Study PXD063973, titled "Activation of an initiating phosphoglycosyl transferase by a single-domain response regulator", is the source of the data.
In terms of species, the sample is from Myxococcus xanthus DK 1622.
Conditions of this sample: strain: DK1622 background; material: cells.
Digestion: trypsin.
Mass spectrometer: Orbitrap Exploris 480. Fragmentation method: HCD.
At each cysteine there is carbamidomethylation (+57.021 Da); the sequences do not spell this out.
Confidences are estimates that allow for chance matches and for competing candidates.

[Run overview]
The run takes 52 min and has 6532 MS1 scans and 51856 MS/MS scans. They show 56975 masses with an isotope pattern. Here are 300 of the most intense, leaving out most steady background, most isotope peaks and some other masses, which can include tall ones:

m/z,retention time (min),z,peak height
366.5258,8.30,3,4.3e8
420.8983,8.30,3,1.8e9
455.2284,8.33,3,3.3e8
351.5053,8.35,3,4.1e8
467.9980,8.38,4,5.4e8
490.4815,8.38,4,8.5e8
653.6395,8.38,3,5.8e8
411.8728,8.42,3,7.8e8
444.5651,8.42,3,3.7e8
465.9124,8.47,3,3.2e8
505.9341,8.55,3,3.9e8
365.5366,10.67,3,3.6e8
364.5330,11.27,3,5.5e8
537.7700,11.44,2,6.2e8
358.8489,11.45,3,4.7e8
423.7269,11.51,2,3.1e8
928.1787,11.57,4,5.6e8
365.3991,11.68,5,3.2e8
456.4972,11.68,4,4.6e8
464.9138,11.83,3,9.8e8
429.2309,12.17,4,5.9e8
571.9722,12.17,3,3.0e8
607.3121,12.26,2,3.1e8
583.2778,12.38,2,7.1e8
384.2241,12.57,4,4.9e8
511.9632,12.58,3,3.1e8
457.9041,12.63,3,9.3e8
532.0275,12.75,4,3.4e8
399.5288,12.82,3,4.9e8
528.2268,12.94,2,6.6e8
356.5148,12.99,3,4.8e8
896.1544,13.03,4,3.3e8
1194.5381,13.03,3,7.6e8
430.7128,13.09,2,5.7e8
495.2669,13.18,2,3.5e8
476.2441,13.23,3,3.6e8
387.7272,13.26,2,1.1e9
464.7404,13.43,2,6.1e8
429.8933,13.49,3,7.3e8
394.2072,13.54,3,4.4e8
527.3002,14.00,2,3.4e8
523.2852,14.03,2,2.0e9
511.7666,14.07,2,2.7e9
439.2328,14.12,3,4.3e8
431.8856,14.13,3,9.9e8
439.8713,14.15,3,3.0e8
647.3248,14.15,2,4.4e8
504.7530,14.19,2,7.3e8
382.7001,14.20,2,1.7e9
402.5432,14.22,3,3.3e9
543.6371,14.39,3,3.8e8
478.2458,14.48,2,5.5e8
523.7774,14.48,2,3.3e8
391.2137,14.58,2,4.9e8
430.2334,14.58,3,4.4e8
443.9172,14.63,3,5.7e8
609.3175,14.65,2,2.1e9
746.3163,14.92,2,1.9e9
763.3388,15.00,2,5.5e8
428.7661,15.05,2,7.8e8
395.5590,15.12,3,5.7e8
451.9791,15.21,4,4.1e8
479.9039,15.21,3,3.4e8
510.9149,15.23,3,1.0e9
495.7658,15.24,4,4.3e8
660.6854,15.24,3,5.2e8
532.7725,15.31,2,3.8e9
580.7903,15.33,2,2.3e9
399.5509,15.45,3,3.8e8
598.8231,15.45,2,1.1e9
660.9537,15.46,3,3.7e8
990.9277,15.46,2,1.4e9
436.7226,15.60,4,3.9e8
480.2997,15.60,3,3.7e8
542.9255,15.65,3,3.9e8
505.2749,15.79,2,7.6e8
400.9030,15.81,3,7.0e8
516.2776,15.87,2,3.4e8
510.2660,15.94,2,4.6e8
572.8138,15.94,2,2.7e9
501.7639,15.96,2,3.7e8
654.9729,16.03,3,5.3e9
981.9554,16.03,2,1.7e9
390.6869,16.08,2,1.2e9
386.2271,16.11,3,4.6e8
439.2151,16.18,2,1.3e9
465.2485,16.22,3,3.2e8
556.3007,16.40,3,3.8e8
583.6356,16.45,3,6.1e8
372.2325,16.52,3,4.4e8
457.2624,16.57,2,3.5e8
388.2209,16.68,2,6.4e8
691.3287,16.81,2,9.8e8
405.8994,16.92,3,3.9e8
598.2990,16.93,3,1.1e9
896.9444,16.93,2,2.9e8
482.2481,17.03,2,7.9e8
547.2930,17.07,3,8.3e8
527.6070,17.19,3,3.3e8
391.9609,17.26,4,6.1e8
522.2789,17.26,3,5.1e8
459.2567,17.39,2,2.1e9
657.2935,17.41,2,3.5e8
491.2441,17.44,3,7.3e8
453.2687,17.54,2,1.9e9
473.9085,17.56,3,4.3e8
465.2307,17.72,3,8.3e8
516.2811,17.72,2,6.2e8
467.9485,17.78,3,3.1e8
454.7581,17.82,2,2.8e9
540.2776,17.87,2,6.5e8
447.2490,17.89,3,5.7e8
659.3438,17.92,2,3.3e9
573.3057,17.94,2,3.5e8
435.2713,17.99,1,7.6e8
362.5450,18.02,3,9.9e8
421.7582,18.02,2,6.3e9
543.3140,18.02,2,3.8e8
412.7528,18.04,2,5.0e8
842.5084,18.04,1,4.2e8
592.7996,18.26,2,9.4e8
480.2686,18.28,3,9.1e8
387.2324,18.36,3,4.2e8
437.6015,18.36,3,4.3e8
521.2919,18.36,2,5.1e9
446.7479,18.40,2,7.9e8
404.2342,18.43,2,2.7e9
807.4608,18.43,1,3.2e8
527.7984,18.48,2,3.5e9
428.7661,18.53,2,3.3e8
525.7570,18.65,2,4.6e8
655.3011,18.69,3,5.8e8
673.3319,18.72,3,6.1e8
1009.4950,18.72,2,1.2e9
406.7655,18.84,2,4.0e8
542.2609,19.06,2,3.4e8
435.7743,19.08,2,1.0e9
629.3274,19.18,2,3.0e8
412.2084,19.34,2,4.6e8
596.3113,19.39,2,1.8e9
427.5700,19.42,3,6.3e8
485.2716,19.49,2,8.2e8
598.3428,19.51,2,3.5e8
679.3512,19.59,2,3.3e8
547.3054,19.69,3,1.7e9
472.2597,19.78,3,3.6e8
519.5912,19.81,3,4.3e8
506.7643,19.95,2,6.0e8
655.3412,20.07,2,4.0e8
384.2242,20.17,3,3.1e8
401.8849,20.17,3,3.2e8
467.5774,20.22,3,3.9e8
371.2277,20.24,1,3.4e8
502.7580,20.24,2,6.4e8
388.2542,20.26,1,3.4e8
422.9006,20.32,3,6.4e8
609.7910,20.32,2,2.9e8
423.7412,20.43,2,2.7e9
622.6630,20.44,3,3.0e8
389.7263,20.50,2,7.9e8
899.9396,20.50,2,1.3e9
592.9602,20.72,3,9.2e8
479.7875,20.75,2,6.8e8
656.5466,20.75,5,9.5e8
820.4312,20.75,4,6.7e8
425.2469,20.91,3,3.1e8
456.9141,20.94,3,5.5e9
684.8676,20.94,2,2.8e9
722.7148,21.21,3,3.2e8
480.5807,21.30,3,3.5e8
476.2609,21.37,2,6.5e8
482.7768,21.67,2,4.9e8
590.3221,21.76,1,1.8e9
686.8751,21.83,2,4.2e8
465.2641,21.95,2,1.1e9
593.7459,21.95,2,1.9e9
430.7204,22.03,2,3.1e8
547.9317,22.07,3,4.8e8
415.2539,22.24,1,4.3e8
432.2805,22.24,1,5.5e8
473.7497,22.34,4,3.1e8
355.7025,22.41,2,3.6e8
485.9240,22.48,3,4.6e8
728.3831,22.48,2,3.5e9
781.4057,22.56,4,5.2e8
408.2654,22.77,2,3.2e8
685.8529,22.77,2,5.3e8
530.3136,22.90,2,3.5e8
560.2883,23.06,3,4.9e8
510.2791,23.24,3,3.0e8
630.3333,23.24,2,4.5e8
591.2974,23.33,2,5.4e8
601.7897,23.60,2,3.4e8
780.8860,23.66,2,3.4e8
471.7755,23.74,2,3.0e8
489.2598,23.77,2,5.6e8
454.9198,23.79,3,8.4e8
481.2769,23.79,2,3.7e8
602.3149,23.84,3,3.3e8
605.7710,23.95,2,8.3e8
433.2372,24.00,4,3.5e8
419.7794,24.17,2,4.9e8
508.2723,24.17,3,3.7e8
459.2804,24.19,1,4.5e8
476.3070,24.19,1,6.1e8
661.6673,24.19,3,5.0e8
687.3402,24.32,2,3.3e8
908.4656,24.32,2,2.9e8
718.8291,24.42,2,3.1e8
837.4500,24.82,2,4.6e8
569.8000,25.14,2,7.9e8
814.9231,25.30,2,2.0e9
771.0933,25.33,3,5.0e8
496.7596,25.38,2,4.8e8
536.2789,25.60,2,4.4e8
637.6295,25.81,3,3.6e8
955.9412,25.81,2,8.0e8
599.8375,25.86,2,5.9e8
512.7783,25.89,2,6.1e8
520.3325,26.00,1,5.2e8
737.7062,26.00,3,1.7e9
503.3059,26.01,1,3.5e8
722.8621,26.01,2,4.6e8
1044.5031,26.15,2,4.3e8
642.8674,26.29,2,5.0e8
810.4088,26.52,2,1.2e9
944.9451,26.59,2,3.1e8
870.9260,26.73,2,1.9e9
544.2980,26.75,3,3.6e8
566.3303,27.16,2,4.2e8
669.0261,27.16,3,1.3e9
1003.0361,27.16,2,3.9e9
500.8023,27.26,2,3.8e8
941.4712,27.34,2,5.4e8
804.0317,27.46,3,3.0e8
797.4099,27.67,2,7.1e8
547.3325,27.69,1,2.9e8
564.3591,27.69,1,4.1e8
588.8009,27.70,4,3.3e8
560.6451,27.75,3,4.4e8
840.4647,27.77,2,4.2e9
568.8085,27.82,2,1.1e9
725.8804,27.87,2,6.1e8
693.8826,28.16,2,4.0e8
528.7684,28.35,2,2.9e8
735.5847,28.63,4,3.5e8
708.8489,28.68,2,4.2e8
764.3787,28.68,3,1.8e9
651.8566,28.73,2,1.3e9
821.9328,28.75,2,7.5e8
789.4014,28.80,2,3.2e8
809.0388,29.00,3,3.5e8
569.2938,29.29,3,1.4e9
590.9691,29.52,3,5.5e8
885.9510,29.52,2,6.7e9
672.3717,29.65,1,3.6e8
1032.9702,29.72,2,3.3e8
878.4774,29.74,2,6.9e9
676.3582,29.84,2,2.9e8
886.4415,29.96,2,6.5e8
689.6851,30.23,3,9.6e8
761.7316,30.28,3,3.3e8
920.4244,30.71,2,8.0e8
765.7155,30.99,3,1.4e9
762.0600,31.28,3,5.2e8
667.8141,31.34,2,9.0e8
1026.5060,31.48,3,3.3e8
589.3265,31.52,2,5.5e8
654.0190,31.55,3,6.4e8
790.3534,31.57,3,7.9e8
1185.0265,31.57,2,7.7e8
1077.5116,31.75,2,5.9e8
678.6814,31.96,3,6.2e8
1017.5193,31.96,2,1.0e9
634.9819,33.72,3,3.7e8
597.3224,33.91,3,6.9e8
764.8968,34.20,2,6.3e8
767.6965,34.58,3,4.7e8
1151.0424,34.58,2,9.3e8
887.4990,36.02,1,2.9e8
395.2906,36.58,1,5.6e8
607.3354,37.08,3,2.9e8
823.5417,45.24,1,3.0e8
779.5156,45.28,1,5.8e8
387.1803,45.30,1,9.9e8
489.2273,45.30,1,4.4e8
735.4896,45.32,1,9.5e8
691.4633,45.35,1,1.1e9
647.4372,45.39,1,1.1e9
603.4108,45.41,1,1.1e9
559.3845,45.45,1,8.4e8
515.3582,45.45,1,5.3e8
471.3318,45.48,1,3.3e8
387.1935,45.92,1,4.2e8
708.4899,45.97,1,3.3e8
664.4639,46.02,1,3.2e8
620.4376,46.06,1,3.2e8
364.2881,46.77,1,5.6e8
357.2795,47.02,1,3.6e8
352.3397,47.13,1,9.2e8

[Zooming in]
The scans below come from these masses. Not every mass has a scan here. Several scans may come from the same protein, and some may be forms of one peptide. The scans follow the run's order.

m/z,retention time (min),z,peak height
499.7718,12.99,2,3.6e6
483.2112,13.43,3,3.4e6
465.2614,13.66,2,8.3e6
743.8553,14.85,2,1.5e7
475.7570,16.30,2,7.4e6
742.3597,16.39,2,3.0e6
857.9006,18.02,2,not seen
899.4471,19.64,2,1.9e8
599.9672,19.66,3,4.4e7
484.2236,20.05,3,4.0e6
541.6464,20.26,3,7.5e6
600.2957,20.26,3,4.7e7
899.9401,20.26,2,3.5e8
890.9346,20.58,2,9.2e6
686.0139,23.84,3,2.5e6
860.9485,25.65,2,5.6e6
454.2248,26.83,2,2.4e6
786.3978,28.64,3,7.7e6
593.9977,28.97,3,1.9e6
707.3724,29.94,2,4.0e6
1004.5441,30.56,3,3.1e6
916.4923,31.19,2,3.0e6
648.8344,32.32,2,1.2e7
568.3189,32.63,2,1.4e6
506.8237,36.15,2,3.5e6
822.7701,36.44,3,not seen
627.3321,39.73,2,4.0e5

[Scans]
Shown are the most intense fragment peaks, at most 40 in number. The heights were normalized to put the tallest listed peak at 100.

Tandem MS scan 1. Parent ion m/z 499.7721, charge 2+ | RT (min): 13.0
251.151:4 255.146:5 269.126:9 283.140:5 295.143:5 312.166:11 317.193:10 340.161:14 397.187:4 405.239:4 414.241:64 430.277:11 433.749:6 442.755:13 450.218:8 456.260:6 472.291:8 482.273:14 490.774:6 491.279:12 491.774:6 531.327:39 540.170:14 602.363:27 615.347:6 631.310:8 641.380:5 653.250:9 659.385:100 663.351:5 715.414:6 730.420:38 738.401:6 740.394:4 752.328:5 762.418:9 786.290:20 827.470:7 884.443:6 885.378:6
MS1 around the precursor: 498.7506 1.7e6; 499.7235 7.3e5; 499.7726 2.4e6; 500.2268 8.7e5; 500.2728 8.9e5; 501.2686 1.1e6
ID: GGGPAGATLAAR
Certainty: near certain
Protein: Tryptophan halogenase (MXAN_1285, Q1DCT1)
Peak assignments:
317.19 → y3
430.28 → y4
531.33 → y5
602.36 → y6
659.39 → y7
730.42 → y8
827.47 → y9
414.24 → y9++
442.76 → y10++
269.13 → b4
340.16 → b5
397.19 → b6
641.38 → y7-H2O
405.24 → y9-H2O++
433.75 → y10-H2O++
450.22 → b7-H2O
312.17 → a5
490.77 → prec-H2O++
283.14 → GGPA internal

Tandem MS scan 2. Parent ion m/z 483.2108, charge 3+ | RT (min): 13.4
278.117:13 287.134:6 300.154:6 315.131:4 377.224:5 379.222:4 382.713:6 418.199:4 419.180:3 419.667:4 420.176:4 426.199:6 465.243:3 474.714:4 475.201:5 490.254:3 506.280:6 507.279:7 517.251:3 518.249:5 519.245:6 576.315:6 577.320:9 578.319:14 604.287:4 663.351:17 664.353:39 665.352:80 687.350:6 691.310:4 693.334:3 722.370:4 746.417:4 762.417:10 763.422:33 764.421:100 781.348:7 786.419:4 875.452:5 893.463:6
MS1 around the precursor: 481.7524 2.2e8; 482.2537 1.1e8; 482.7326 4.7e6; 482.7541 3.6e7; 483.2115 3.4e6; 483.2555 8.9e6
ID: ISHQMCSWENR
Certainty: very likely
Protein: Tryptophan halogenase (MXAN_1285, Q1DCT1)
Peak assignments:
418.20 → y3
604.29 → y4
691.31 → y5
Another precursor seems to contribute: AEVSAQMVK (2+), giving b3 300.15, y3 377.22, y5 576.32, y6 663.35, y7 762.42

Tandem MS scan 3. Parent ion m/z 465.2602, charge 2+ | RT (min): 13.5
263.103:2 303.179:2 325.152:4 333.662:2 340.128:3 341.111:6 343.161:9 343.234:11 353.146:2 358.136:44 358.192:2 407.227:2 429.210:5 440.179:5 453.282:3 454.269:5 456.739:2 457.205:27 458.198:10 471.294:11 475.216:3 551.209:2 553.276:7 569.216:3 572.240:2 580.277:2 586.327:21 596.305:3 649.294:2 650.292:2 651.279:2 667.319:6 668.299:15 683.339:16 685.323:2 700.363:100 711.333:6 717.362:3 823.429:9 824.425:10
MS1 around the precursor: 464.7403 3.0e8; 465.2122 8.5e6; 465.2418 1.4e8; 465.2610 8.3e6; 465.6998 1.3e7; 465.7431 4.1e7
ID: unidentified

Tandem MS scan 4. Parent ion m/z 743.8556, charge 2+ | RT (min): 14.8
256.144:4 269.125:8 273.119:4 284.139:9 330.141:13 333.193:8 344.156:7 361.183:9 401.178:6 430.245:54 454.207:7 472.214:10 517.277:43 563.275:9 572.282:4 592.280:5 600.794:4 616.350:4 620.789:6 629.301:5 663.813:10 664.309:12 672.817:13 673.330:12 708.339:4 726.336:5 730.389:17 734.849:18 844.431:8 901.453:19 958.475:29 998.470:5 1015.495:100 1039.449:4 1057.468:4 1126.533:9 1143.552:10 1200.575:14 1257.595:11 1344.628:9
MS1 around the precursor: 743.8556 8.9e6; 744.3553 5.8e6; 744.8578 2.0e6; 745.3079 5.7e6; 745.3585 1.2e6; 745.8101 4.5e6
ID: AASGGQGGGNGGVSPWK
Certainty: near certain
Protein: Propionyl-CoA carboxylase, alpha subunit (pccA, Q1DDA2)
Peak assignments:
333.19 → y2
430.25 → y3
517.28 → y4
616.35 → y5
730.39 → y7
844.43 → y8
901.45 → y9
958.48 → y10
1015.50 → y11
1143.55 → y12
572.28 → y12++
1200.58 → y13
600.79 → y13++
1257.60 → y14
629.30 → y14++
1344.63 → y15
672.82 → y15++
708.34 → y16++
344.16 → b5
472.21 → b6
1057.47 → b14
998.47 → y11-NH3
1126.53 → y12-NH3
563.28 → y12-H2O++
592.28 → y13-NH3++
620.79 → y14-NH3++
663.81 → y15-H2O++
664.31 → y15-NH3++
269.13 → b4-H2O
454.21 → b6-H2O
1039.45 → b14-H2O
734.85 → prec-H2O++
256.14 → PW-CO internal
273.12 → ASGG internal
284.14 → PW internal
330.14 → SGGQ internal

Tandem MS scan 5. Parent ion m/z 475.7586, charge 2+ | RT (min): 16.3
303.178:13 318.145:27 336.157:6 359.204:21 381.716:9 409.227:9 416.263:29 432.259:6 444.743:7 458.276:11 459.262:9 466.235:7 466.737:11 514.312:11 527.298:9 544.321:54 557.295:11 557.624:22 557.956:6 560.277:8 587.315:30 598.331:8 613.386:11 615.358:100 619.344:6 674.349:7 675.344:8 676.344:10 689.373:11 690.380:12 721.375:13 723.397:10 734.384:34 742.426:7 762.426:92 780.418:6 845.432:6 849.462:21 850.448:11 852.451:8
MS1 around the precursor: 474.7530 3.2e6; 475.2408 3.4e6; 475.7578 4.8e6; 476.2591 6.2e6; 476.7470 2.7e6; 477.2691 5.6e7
ID: TSFAQLQR
Certainty: near certain
Protein: Tryptophan halogenase (MXAN_1285, Q1DCT1)
Peak assignments:
303.18 → y2
416.26 → y3
544.32 → y4
615.36 → y5
762.43 → y6
381.72 → y6++
849.46 → y7
336.16 → b3
527.30 → y4-NH3
598.33 → y5-NH3
318.15 → b3-H2O

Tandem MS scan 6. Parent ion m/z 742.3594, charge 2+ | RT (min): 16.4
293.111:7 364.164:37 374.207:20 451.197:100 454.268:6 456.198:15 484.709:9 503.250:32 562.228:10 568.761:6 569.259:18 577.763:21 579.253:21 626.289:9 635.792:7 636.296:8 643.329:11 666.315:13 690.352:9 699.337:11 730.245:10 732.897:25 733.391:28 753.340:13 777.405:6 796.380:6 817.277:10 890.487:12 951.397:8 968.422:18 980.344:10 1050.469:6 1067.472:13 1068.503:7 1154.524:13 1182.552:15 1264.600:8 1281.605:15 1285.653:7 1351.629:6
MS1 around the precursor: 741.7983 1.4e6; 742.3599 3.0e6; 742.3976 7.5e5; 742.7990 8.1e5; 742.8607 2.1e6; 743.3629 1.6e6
ID: TLPAASGGQGGGNGGVSP
Certainty: toss-up
Protein: Propionyl-CoA carboxylase, alpha subunit (pccA, Q1DDA2), if the peptide is right
Peak assignments:
454.27 → b5
1068.50 → b13
1182.55 → b15
1281.61 → b16
569.26 → y7-H2O
626.29 → y8-H2O
1154.52 → y15-H2O
1264.60 → b16-NH3
1351.63 → b17-NH3

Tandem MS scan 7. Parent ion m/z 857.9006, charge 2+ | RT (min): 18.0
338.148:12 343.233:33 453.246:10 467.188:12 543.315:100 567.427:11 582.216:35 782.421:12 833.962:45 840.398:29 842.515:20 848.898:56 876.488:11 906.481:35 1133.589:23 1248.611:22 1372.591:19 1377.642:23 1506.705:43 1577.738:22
ID: HAEEN[Deamidated]GAEVFEGTPVK
Certainty: very likely
Protein: Tryptophan halogenase (MXAN_1285, Q1DCT1)
Peak assignments:
343.23 → y3
876.49 → y8
1133.59 → y11
1248.61 → y12
1377.64 → y13
1506.71 → y14
1577.74 → y15
338.15 → b3
467.19 → b4
582.22 → b5
1372.59 → b13
848.90 → prec-H2O++

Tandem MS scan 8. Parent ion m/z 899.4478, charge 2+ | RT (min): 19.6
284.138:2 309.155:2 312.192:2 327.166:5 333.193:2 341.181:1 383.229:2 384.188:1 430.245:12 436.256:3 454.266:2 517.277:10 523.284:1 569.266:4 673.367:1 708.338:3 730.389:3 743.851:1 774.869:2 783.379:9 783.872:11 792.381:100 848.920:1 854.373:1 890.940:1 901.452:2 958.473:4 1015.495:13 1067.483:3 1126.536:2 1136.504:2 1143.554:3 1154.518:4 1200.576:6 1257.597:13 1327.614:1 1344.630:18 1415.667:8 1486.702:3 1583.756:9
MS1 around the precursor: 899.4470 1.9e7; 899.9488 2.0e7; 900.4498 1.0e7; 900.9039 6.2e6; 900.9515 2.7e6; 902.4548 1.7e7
Compared with scan 4, this peptide measures about 311.18 Da heavier. Recurring here: scan 4's y9, y10, y11, y12, y13, y14, y15 and y16++.
ID: TLPAASGGQGGGNGGVSPWK
Certainty: near certain
Protein: Propionyl-CoA carboxylase, alpha subunit (pccA, Q1DDA2)
Peak assignments:
333.19 → y2
430.25 → y3
517.28 → y4
673.37 → y6
730.39 → y7
901.45 → y9
958.47 → y10
1015.50 → y11
1143.55 → y12
1200.58 → y13
1257.60 → y14
1344.63 → y15
1415.67 → y16
708.34 → y16++
1486.70 → y17
743.85 → y17++
1583.76 → y18
792.38 → y18++
848.92 → y19++
312.19 → b3
383.23 → b4
454.27 → b5
1126.54 → y12-NH3
783.38 → y18-H2O++
783.87 → y18-NH3++
436.26 → b5-H2O
523.28 → b6-H2O
890.94 → prec-NH3++
284.14 → PW internal
327.17 → PAAS internal
341.18 → GVSP internal
384.19 → PAASG internal

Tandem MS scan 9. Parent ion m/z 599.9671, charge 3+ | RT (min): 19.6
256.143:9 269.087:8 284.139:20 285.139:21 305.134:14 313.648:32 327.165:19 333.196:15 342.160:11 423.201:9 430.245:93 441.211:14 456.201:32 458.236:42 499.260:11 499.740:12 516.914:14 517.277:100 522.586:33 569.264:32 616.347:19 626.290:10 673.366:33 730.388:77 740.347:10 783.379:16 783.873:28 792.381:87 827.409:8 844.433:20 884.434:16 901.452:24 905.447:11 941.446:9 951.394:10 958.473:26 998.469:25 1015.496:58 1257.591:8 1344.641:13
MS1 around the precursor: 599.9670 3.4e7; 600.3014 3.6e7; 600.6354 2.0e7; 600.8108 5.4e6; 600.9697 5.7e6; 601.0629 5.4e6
The same neutral mass as scan 8, at another charge and at about the same time. Shared peaks include scan 8's y6, y7, y9, y10, y11, y14, y15 and y18++.
ID: TLPAASGGQGGGNGGVSPWK
Certainty: near certain
Protein: Propionyl-CoA carboxylase, alpha subunit (pccA, Q1DDA2)
Peak assignments:
333.20 → y2
430.25 → y3
517.28 → y4
616.35 → y5
673.37 → y6
730.39 → y7
844.43 → y8
901.45 → y9
958.47 → y10
1015.50 → y11
1257.59 → y14
1344.64 → y15
792.38 → y18++
827.41 → y8-NH3
884.43 → y9-NH3
941.45 → y10-NH3
998.47 → y11-NH3
499.74 → y11-NH3++
783.38 → y18-H2O++
783.87 → y18-NH3++
256.14 → PW-CO internal
284.14 → PW internal
327.17 → PAAS internal
441.21 → PAASGG internal

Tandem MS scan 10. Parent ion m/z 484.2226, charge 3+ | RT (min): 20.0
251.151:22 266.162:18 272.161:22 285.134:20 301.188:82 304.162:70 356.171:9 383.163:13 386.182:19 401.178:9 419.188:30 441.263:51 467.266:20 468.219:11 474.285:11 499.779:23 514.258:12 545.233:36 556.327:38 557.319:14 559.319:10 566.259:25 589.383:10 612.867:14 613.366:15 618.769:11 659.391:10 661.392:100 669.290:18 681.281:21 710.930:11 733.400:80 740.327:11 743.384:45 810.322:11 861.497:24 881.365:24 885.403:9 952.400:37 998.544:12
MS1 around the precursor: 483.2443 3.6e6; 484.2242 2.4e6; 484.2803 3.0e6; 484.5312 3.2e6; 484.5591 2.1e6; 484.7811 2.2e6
ID: LTFHAAEDFDER
Certainty: near certain
Protein: FHA domain-containing protein (MXAN_0883, Q1DDX9)
Peak assignments:
304.16 → y2
419.19 → y3
566.26 → y4
681.28 → y5
810.32 → y6
881.37 → y7
952.40 → y8
545.23 → y9++
618.77 → y10++
669.29 → y11++
885.40 → b8
401.18 → y3-H2O
356.17 → FHA internal
386.18 → TFH internal

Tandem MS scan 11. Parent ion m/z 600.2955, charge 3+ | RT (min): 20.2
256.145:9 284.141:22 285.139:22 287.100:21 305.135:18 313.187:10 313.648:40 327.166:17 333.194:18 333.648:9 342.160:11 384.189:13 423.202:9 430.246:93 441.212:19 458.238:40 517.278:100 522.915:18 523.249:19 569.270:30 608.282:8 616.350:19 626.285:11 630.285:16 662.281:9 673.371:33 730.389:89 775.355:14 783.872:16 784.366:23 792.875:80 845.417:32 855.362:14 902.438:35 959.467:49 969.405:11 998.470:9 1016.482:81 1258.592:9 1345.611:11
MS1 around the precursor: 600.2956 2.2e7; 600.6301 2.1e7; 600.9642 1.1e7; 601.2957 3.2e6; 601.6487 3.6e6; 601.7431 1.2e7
Against scan 8, the neutral mass is about 0.98 Da heavier. Shared peaks include that scan's y2, y3, y4, y6 and y7. Moved by the same mass: that scan's y9 to 902.44, y10 to 959.47, y11 to 1016.48, y14 to 1258.59, y15 to 1345.61.
ID: TLPAASGGQGGGN[Deamidated]GGVSPWK
Certainty: near certain
Protein: Propionyl-CoA carboxylase, alpha subunit (pccA, Q1DDA2)
Peak assignments:
333.19 → y2
430.25 → y3
517.28 → y4
616.35 → y5
673.37 → y6
730.39 → y7
845.42 → y8
902.44 → y9
959.47 → y10
1016.48 → y11
1258.59 → y14
1345.61 → y15
792.88 → y18++
998.47 → y11-H2O
783.87 → y18-H2O++
784.37 → y18-NH3++
256.15 → PW-CO internal
284.14 → PW internal
287.10 → GGGN[Deamidated] internal
327.17 → PAAS internal
384.19 → PAASG internal
441.21 → PAASGG internal

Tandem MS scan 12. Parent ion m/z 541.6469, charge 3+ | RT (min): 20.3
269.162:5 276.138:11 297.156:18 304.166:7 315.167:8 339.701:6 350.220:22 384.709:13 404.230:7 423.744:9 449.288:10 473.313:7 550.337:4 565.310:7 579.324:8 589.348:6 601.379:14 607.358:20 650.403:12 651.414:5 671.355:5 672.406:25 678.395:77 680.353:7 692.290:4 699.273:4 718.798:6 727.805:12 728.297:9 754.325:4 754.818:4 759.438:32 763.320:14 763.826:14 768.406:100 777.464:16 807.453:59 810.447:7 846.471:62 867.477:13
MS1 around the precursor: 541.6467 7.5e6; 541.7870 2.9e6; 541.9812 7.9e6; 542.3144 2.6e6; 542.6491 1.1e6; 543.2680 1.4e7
ID: VHIVTGAVSSAQNIVK
Certainty: near certain
Protein: Cell division protein FtsA (ftsA, Q1D0T5)
Peak assignments:
473.31 → y4
672.41 → y6
759.44 → y7
846.47 → y8
350.22 → b3
449.29 → b4
550.34 → b5
607.36 → b6
678.40 → b7
339.70 → b7++
777.46 → b8
589.35 → b6-H2O
650.40 → a7
315.17 → GAVS internal

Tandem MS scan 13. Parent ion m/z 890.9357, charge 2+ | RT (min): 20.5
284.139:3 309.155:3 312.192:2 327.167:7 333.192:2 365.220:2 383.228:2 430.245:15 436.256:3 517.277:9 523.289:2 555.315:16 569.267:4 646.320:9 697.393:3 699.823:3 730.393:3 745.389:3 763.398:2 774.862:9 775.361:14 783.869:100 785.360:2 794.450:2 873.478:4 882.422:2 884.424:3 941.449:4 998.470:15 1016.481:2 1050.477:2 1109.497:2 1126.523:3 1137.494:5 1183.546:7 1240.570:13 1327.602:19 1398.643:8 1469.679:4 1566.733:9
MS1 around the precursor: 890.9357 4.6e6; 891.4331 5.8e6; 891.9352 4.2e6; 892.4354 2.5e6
Compared with scan 9, this peptide measures about 17.02 Da lighter. Recurring here: scan 9's y2, y3, y4 and y7. Moved by the same mass: that scan's y9 to 884.42, y10 to 941.45, y11 to 998.47, y14 to 1240.57, y15 to 1327.60.
ID: TLPAASGGQGGGN[Ammonia-loss]GGVSPWK
Certainty: likely
Protein: Propionyl-CoA carboxylase, alpha subunit (pccA, Q1DDA2), if the peptide is right
Peak assignments:
333.19 → y2
430.25 → y3
517.28 → y4
730.39 → y7
884.42 → y9
941.45 → y10
998.47 → y11
1126.52 → y12
1183.55 → y13
1240.57 → y14
1327.60 → y15
1398.64 → y16
699.82 → y16++
1469.68 → y17
1566.73 → y18
783.87 → y18++
312.19 → b3
383.23 → b4
1109.50 → y12-NH3
774.86 → y18-H2O++
775.36 → y18-NH3++
365.22 → b4-H2O
436.26 → b5-H2O
523.29 → b6-H2O
882.42 → prec-NH3++
284.14 → PW internal
327.17 → PAAS internal

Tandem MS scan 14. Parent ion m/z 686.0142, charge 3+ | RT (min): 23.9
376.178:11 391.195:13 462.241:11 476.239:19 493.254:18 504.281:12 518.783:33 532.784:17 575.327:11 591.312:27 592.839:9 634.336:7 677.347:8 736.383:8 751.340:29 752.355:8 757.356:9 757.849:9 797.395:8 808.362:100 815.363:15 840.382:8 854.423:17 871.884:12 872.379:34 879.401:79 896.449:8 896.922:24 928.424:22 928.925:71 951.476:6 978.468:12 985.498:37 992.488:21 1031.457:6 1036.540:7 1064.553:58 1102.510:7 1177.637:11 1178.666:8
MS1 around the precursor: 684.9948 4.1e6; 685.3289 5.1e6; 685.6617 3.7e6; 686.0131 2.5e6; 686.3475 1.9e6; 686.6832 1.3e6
ID: LSQPHAYGPLLAGCSLSER
Certainty: near certain
Protein: Tryptophan halogenase (MXAN_1285, Q1DCT1)
Peak assignments:
391.20 → y3
504.28 → y4
591.31 → y5
751.34 → y6
376.18 → y6++
808.36 → y7
879.40 → y8
992.49 → y9
634.34 → b6
797.40 → b7
854.42 → b8
951.48 → b9
476.24 → b9++
1064.55 → b10
532.78 → b10++
1177.64 → b11

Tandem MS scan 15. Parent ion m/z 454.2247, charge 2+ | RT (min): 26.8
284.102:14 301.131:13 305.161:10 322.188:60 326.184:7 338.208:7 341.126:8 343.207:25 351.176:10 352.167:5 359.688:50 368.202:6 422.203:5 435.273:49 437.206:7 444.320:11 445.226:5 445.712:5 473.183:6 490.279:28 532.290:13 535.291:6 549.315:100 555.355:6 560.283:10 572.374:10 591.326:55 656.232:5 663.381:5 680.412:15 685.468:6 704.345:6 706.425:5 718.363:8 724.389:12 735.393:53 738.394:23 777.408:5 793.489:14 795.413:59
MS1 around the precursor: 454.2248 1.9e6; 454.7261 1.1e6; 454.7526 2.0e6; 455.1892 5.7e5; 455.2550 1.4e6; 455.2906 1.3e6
ID: GDWNIFR
Certainty: very likely
Protein: Tryptophan halogenase (MXAN_1285, Q1DCT1)
Peak assignments:
322.19 → y2
435.27 → y3
549.32 → y4
735.39 → y5
368.20 → y5++
473.18 → b4
305.16 → y2-NH3
532.29 → y4-NH3
718.36 → y5-NH3
359.69 → y5-NH3++
341.13 → b3-H2O
445.23 → prec-H2O++
445.71 → prec-NH3++
301.13 → WN internal

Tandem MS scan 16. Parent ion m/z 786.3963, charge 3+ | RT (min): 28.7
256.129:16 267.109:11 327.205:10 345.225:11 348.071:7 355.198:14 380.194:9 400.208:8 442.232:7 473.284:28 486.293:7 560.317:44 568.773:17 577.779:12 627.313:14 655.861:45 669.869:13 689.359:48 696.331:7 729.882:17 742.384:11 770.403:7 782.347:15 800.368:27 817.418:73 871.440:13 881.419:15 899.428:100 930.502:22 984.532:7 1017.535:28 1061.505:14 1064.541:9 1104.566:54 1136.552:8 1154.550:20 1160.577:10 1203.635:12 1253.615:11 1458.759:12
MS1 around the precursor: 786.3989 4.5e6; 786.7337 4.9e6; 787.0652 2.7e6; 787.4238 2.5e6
ID: EHIGESFVPSAVSSLQESGALGR
Certainty: near certain
Protein: Tryptophan halogenase (MXAN_1285, Q1DCT1)
Peak assignments:
345.23 → y3
473.28 → y5
560.32 → y6
689.36 → y7
817.42 → y8
930.50 → y9
1017.54 → y10
1104.57 → y11
1203.64 → y12
1458.76 → y15
729.88 → y15++
267.11 → b2
380.19 → b3
899.43 → b8
1154.55 → b11
577.78 → b11++
1253.62 → b12
627.31 → b12++
400.21 → y8-H2O++
782.35 → b7-H2O
881.42 → b8-H2O
568.77 → b11-H2O++
256.13 → PSA internal
355.20 → VPSA internal
442.23 → PSAVS internal

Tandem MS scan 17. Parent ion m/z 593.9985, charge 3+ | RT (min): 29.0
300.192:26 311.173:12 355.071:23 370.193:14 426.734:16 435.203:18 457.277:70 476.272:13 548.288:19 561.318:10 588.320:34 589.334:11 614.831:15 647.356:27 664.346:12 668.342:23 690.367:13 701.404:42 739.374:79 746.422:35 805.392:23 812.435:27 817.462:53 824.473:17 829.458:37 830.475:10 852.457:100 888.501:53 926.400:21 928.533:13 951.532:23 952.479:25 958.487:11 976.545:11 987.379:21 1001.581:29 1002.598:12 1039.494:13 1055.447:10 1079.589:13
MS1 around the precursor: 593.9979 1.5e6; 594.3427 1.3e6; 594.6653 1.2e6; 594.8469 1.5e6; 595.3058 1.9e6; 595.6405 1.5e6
ID: LRPADDALVQLMPNVK
Certainty: very likely
Protein: Tryptophan halogenase (MXAN_1285, Q1DCT1)
Peak assignments:
457.28 → y4
588.32 → y5
701.40 → y6
829.46 → y7
928.53 → y8
668.34 → b6
739.37 → b7
370.19 → b7++
852.46 → b8
426.73 → b8++
951.53 → b9
476.27 → b9++
1079.59 → b10
812.44 → y7-NH3
311.17 → PNV internal

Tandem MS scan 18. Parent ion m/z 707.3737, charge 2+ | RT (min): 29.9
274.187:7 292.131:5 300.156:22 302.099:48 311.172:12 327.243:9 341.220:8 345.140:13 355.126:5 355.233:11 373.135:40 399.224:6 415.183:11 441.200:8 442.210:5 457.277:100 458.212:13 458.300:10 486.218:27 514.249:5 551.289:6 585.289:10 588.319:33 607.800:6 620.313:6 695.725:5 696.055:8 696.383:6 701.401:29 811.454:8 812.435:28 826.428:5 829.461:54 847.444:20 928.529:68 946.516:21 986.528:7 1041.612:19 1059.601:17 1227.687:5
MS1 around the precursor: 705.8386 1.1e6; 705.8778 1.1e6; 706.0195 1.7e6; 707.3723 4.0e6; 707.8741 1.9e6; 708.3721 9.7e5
Relative to scan 17, the neutral mass is about 366.24 Da lighter. Shared peaks include scan 17's y4, y5, y6, y7 and y8. Moved by the same mass: scan 17's b6 to 302.10 (b3 here), b7 to 373.14 (b4 here), b8 to 486.22 (b5 here), b9 to 585.29 (b6 here).
ID: ADDALVQLMPNVK
Certainty: near certain
Protein: Tryptophan halogenase (MXAN_1285, Q1DCT1)
Peak assignments:
457.28 → y4
588.32 → y5
701.40 → y6
829.46 → y7
928.53 → y8
1041.61 → y9
1227.69 → y11
302.10 → b3
373.14 → b4
486.22 → b5
585.29 → b6
826.43 → b8
812.44 → y7-NH3
355.13 → b4-H2O
345.14 → a4
300.16 → DAL internal
311.17 → PNV internal
341.22 → LVQ internal
399.22 → DALV internal
415.18 → DDAL internal
442.21 → MPNV internal

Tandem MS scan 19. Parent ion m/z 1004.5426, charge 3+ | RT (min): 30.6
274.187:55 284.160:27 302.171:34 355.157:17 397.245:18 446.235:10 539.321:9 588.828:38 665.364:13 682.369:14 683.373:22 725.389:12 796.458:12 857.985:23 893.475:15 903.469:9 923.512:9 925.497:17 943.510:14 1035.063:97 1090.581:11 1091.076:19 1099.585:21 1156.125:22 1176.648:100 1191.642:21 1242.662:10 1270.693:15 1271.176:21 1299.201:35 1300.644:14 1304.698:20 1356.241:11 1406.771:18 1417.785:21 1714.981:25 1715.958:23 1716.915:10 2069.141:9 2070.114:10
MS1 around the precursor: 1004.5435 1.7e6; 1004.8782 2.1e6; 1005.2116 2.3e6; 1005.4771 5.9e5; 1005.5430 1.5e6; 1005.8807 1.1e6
ID: TVTLGGTALEPEQPTVLQPGVQLHVGDVR
Certainty: near certain
Protein: FHA domain-containing protein (MXAN_0883, Q1DDX9)
Peak assignments:
274.19 → y2
446.24 → y4
682.37 → y6
923.51 → y8
1176.65 → y11
588.83 → y11++
1304.70 → y12
1417.79 → y13
1714.98 → y16
857.99 → y16++
1035.06 → y19++
1099.59 → y20++
1156.13 → y21++
1191.64 → y22++
1270.69 → y24++
1299.20 → y25++
302.17 → b3
943.51 → b10
1090.58 → y20-H2O++
1091.08 → y20-NH3++
284.16 → b3-H2O
397.25 → b4-H2O
683.37 → b8-H2O
796.46 → b9-H2O
925.50 → b10-H2O
539.32 → PTVLQ internal

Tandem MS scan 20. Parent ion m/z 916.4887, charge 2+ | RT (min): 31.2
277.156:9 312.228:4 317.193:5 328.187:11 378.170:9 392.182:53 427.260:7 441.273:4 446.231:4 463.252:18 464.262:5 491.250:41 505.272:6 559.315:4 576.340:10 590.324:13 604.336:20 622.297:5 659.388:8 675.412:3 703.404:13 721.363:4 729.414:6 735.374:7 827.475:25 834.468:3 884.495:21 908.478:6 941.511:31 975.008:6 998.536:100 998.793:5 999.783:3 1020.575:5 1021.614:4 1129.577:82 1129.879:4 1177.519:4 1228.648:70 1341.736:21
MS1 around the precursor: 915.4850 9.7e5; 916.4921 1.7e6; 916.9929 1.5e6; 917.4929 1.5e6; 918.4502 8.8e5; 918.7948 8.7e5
Compared with scan 1, this peptide measures about 833.43 Da heavier. Shared peaks include scan 1's y3, y7 and y9.
ID: LYDVIVMGGGPAGATLAAR
Certainty: near certain
Protein: Tryptophan halogenase (MXAN_1285, Q1DCT1)
Peak assignments:
317.19 → y3
659.39 → y7
827.48 → y9
884.50 → y10
941.51 → y11
998.54 → y12
1129.58 → y13
1228.65 → y14
1341.74 → y15
277.16 → b2
392.18 → b3
491.25 → b4
604.34 → b5
703.40 → b6
576.34 → a5
675.41 → a6
312.23 → VIV internal
328.19 → DVI internal

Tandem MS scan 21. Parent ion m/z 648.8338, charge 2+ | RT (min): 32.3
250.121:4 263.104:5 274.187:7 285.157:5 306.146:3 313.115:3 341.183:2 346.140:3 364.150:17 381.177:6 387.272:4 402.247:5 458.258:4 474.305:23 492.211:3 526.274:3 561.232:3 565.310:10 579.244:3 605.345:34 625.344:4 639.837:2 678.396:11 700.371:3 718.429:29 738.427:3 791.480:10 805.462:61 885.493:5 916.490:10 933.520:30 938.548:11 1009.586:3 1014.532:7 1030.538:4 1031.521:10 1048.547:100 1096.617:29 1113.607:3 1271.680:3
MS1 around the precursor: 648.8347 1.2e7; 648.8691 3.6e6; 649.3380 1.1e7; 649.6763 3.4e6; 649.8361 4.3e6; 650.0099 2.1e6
ID: no reliable match
Some peaks fit a peptide that may have been co-isolated: TVSAFLLYGAVR (2+), giving y2 274.19, y4 402.25, y5 565.31, y6 678.40, y7 791.48, y8 938.55, y9 1009.59, y10 1096.62

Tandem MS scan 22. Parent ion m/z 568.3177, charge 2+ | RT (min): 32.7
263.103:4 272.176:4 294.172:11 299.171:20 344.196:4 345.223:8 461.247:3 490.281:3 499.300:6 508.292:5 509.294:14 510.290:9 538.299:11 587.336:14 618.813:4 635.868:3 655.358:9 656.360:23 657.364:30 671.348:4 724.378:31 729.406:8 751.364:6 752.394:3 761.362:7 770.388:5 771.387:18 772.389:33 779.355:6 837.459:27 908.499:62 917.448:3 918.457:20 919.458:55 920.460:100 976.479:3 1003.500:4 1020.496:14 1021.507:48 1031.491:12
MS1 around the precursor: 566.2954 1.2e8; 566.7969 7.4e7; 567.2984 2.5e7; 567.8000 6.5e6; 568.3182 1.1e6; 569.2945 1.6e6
ID: NIAIWSYIR
Certainty: near certain
Protein: Tryptophan halogenase (MXAN_1285, Q1DCT1)
Peak assignments:
538.30 → y4
724.38 → y5
837.46 → y6
908.50 → y7
299.17 → b3

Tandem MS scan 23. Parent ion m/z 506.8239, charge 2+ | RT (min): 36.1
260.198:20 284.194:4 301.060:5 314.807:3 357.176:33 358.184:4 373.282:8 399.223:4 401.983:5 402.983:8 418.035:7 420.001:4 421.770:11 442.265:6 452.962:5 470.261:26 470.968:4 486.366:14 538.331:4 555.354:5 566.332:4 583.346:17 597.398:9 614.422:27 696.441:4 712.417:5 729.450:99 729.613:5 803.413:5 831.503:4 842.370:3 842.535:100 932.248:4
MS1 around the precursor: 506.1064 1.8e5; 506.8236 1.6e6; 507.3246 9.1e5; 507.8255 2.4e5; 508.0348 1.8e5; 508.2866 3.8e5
ID: GLLDQLLLK
Certainty: near certain
Protein: Tryptophan halogenase (MXAN_1285, Q1DCT1)
Peak assignments:
260.20 → y2
373.28 → y3
486.37 → y4
614.42 → y5
729.45 → y6
842.54 → y7
421.77 → y7++
284.19 → b3
399.22 → b4
597.40 → y5-NH3
712.42 → y6-NH3
357.18 → LDQ internal
470.26 → LLDQ internal

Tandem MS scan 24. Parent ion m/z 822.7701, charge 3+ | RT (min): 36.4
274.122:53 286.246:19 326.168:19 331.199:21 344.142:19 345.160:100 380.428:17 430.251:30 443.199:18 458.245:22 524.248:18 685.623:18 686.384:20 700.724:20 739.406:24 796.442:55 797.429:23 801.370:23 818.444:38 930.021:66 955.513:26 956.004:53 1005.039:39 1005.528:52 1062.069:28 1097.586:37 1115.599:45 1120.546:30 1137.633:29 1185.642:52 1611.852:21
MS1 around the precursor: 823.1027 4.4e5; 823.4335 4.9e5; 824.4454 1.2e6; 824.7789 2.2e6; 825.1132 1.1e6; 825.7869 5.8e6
ID: ICAIVGELTDSGIDIIGIGTHPSK
Certainty: very likely
Protein: Cell division protein FtsA (ftsA, Q1D0T5)
Peak assignments:
331.20 → y3
739.41 → y7
796.44 → y8
1137.63 → y11
955.51 → y19++
1005.04 → y20++
274.12 → b2
345.16 → b3
458.25 → b4
430.25 → a4

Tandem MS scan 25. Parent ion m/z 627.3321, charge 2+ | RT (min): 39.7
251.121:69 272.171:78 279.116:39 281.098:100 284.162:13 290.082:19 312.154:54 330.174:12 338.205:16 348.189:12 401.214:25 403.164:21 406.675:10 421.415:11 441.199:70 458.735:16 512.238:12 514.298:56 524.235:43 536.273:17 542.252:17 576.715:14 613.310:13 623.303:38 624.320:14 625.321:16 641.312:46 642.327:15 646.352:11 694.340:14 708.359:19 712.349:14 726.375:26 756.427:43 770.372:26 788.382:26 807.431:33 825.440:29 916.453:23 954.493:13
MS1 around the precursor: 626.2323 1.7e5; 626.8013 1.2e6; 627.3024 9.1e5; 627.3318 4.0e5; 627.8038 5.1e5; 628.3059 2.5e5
ID: [Gln->pyro-Glu]-QILCEILEPR
Certainty: near certain
Protein: Cell division protein FtsA (ftsA, Q1D0T5)
Peak assignments:
272.17 → y2
401.21 → y3
514.30 → y4
756.43 → y6
916.45 → y7
458.74 → y7++
338.21 → b3
403.16 → LCE internal

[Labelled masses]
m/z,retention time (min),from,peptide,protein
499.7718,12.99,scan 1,GGGPAGATLAAR,Tryptophan halogenase (Q1DCT1)
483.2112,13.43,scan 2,ISHQMCSWENR,Tryptophan halogenase (Q1DCT1)
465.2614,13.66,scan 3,unknown,-
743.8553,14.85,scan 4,AASGGQGGGNGGVSPWK,pccA
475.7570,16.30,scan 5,TSFAQLQR,Tryptophan halogenase (Q1DCT1)
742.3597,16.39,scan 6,TLPAASGGQGGGNGGVSP (uncertain),"pccA, if the peptide is right"
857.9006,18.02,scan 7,HAEEN[Deamidated]GAEVFEGTPVK,Tryptophan halogenase (Q1DCT1)
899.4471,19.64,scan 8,TLPAASGGQGGGNGGVSPWK,pccA
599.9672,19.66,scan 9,TLPAASGGQGGGNGGVSPWK,pccA
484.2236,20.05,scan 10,LTFHAAEDFDER,FHA domain-containing protein (Q1DDX9)
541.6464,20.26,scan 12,VHIVTGAVSSAQNIVK,ftsA
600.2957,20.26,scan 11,TLPAASGGQGGGN[Deamidated]GGVSPWK,pccA
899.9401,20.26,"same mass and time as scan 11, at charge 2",TLPAASGGQGGGN[Deamidated]GGVSPWK,pccA
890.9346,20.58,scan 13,TLPAASGGQGGGN[Ammonia-loss]GGVSPWK (uncertain),"pccA, if the peptide is right"
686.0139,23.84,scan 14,LSQPHAYGPLLAGCSLSER,Tryptophan halogenase (Q1DCT1)
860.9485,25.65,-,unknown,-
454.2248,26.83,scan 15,GDWNIFR,Tryptophan halogenase (Q1DCT1)
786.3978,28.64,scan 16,EHIGESFVPSAVSSLQESGALGR,Tryptophan halogenase (Q1DCT1)
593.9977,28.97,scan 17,LRPADDALVQLMPNVK,Tryptophan halogenase (Q1DCT1)
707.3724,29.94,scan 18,ADDALVQLMPNVK,Tryptophan halogenase (Q1DCT1)
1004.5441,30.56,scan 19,TVTLGGTALEPEQPTVLQPGVQLHVGDVR,FHA domain-containing protein (Q1DDX9)
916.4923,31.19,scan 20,LYDVIVMGGGPAGATLAAR,Tryptophan halogenase (Q1DCT1)
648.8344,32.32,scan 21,unknown,-
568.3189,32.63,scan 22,NIAIWSYIR,Tryptophan halogenase (Q1DCT1)
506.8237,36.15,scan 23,GLLDQLLLK,Tryptophan halogenase (Q1DCT1)
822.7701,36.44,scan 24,ICAIVGELTDSGIDIIGIGTHPSK,ftsA
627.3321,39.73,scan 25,[Gln->pyro-Glu]-QILCEILEPR,ftsA

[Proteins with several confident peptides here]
- Scans 1, 2, 5, 7, 14, 15, 16, 17, 18, 20, 22 and 23: 12 peptides of Tryptophan halogenase (MXAN_1285, Q1DCT1). These scans cover residues 28-46, 66-88, 144-159, 207-215, 225-231, 321-331, 466-489 and 570-597 of its 604 residues.
- Scans 4, 8, 9 and 11: 2 peptides of Propionyl-CoA carboxylase, alpha subunit (pccA, Q1DDA2). These scans cover residues 479-498 of its 505 residues. Scans 6 and 13 may belong here too.
- Scans 10 and 19: 2 peptides of FHA domain-containing protein (MXAN_0883, Q1DDX9). These scans cover residues 176-216 of its 232 residues.
- Scans 12, 24 and 25: 3 peptides of Cell division protein FtsA (ftsA, Q1D0T5). These scans cover residues 20-43, 157-172 and 290-299 of its 410 residues.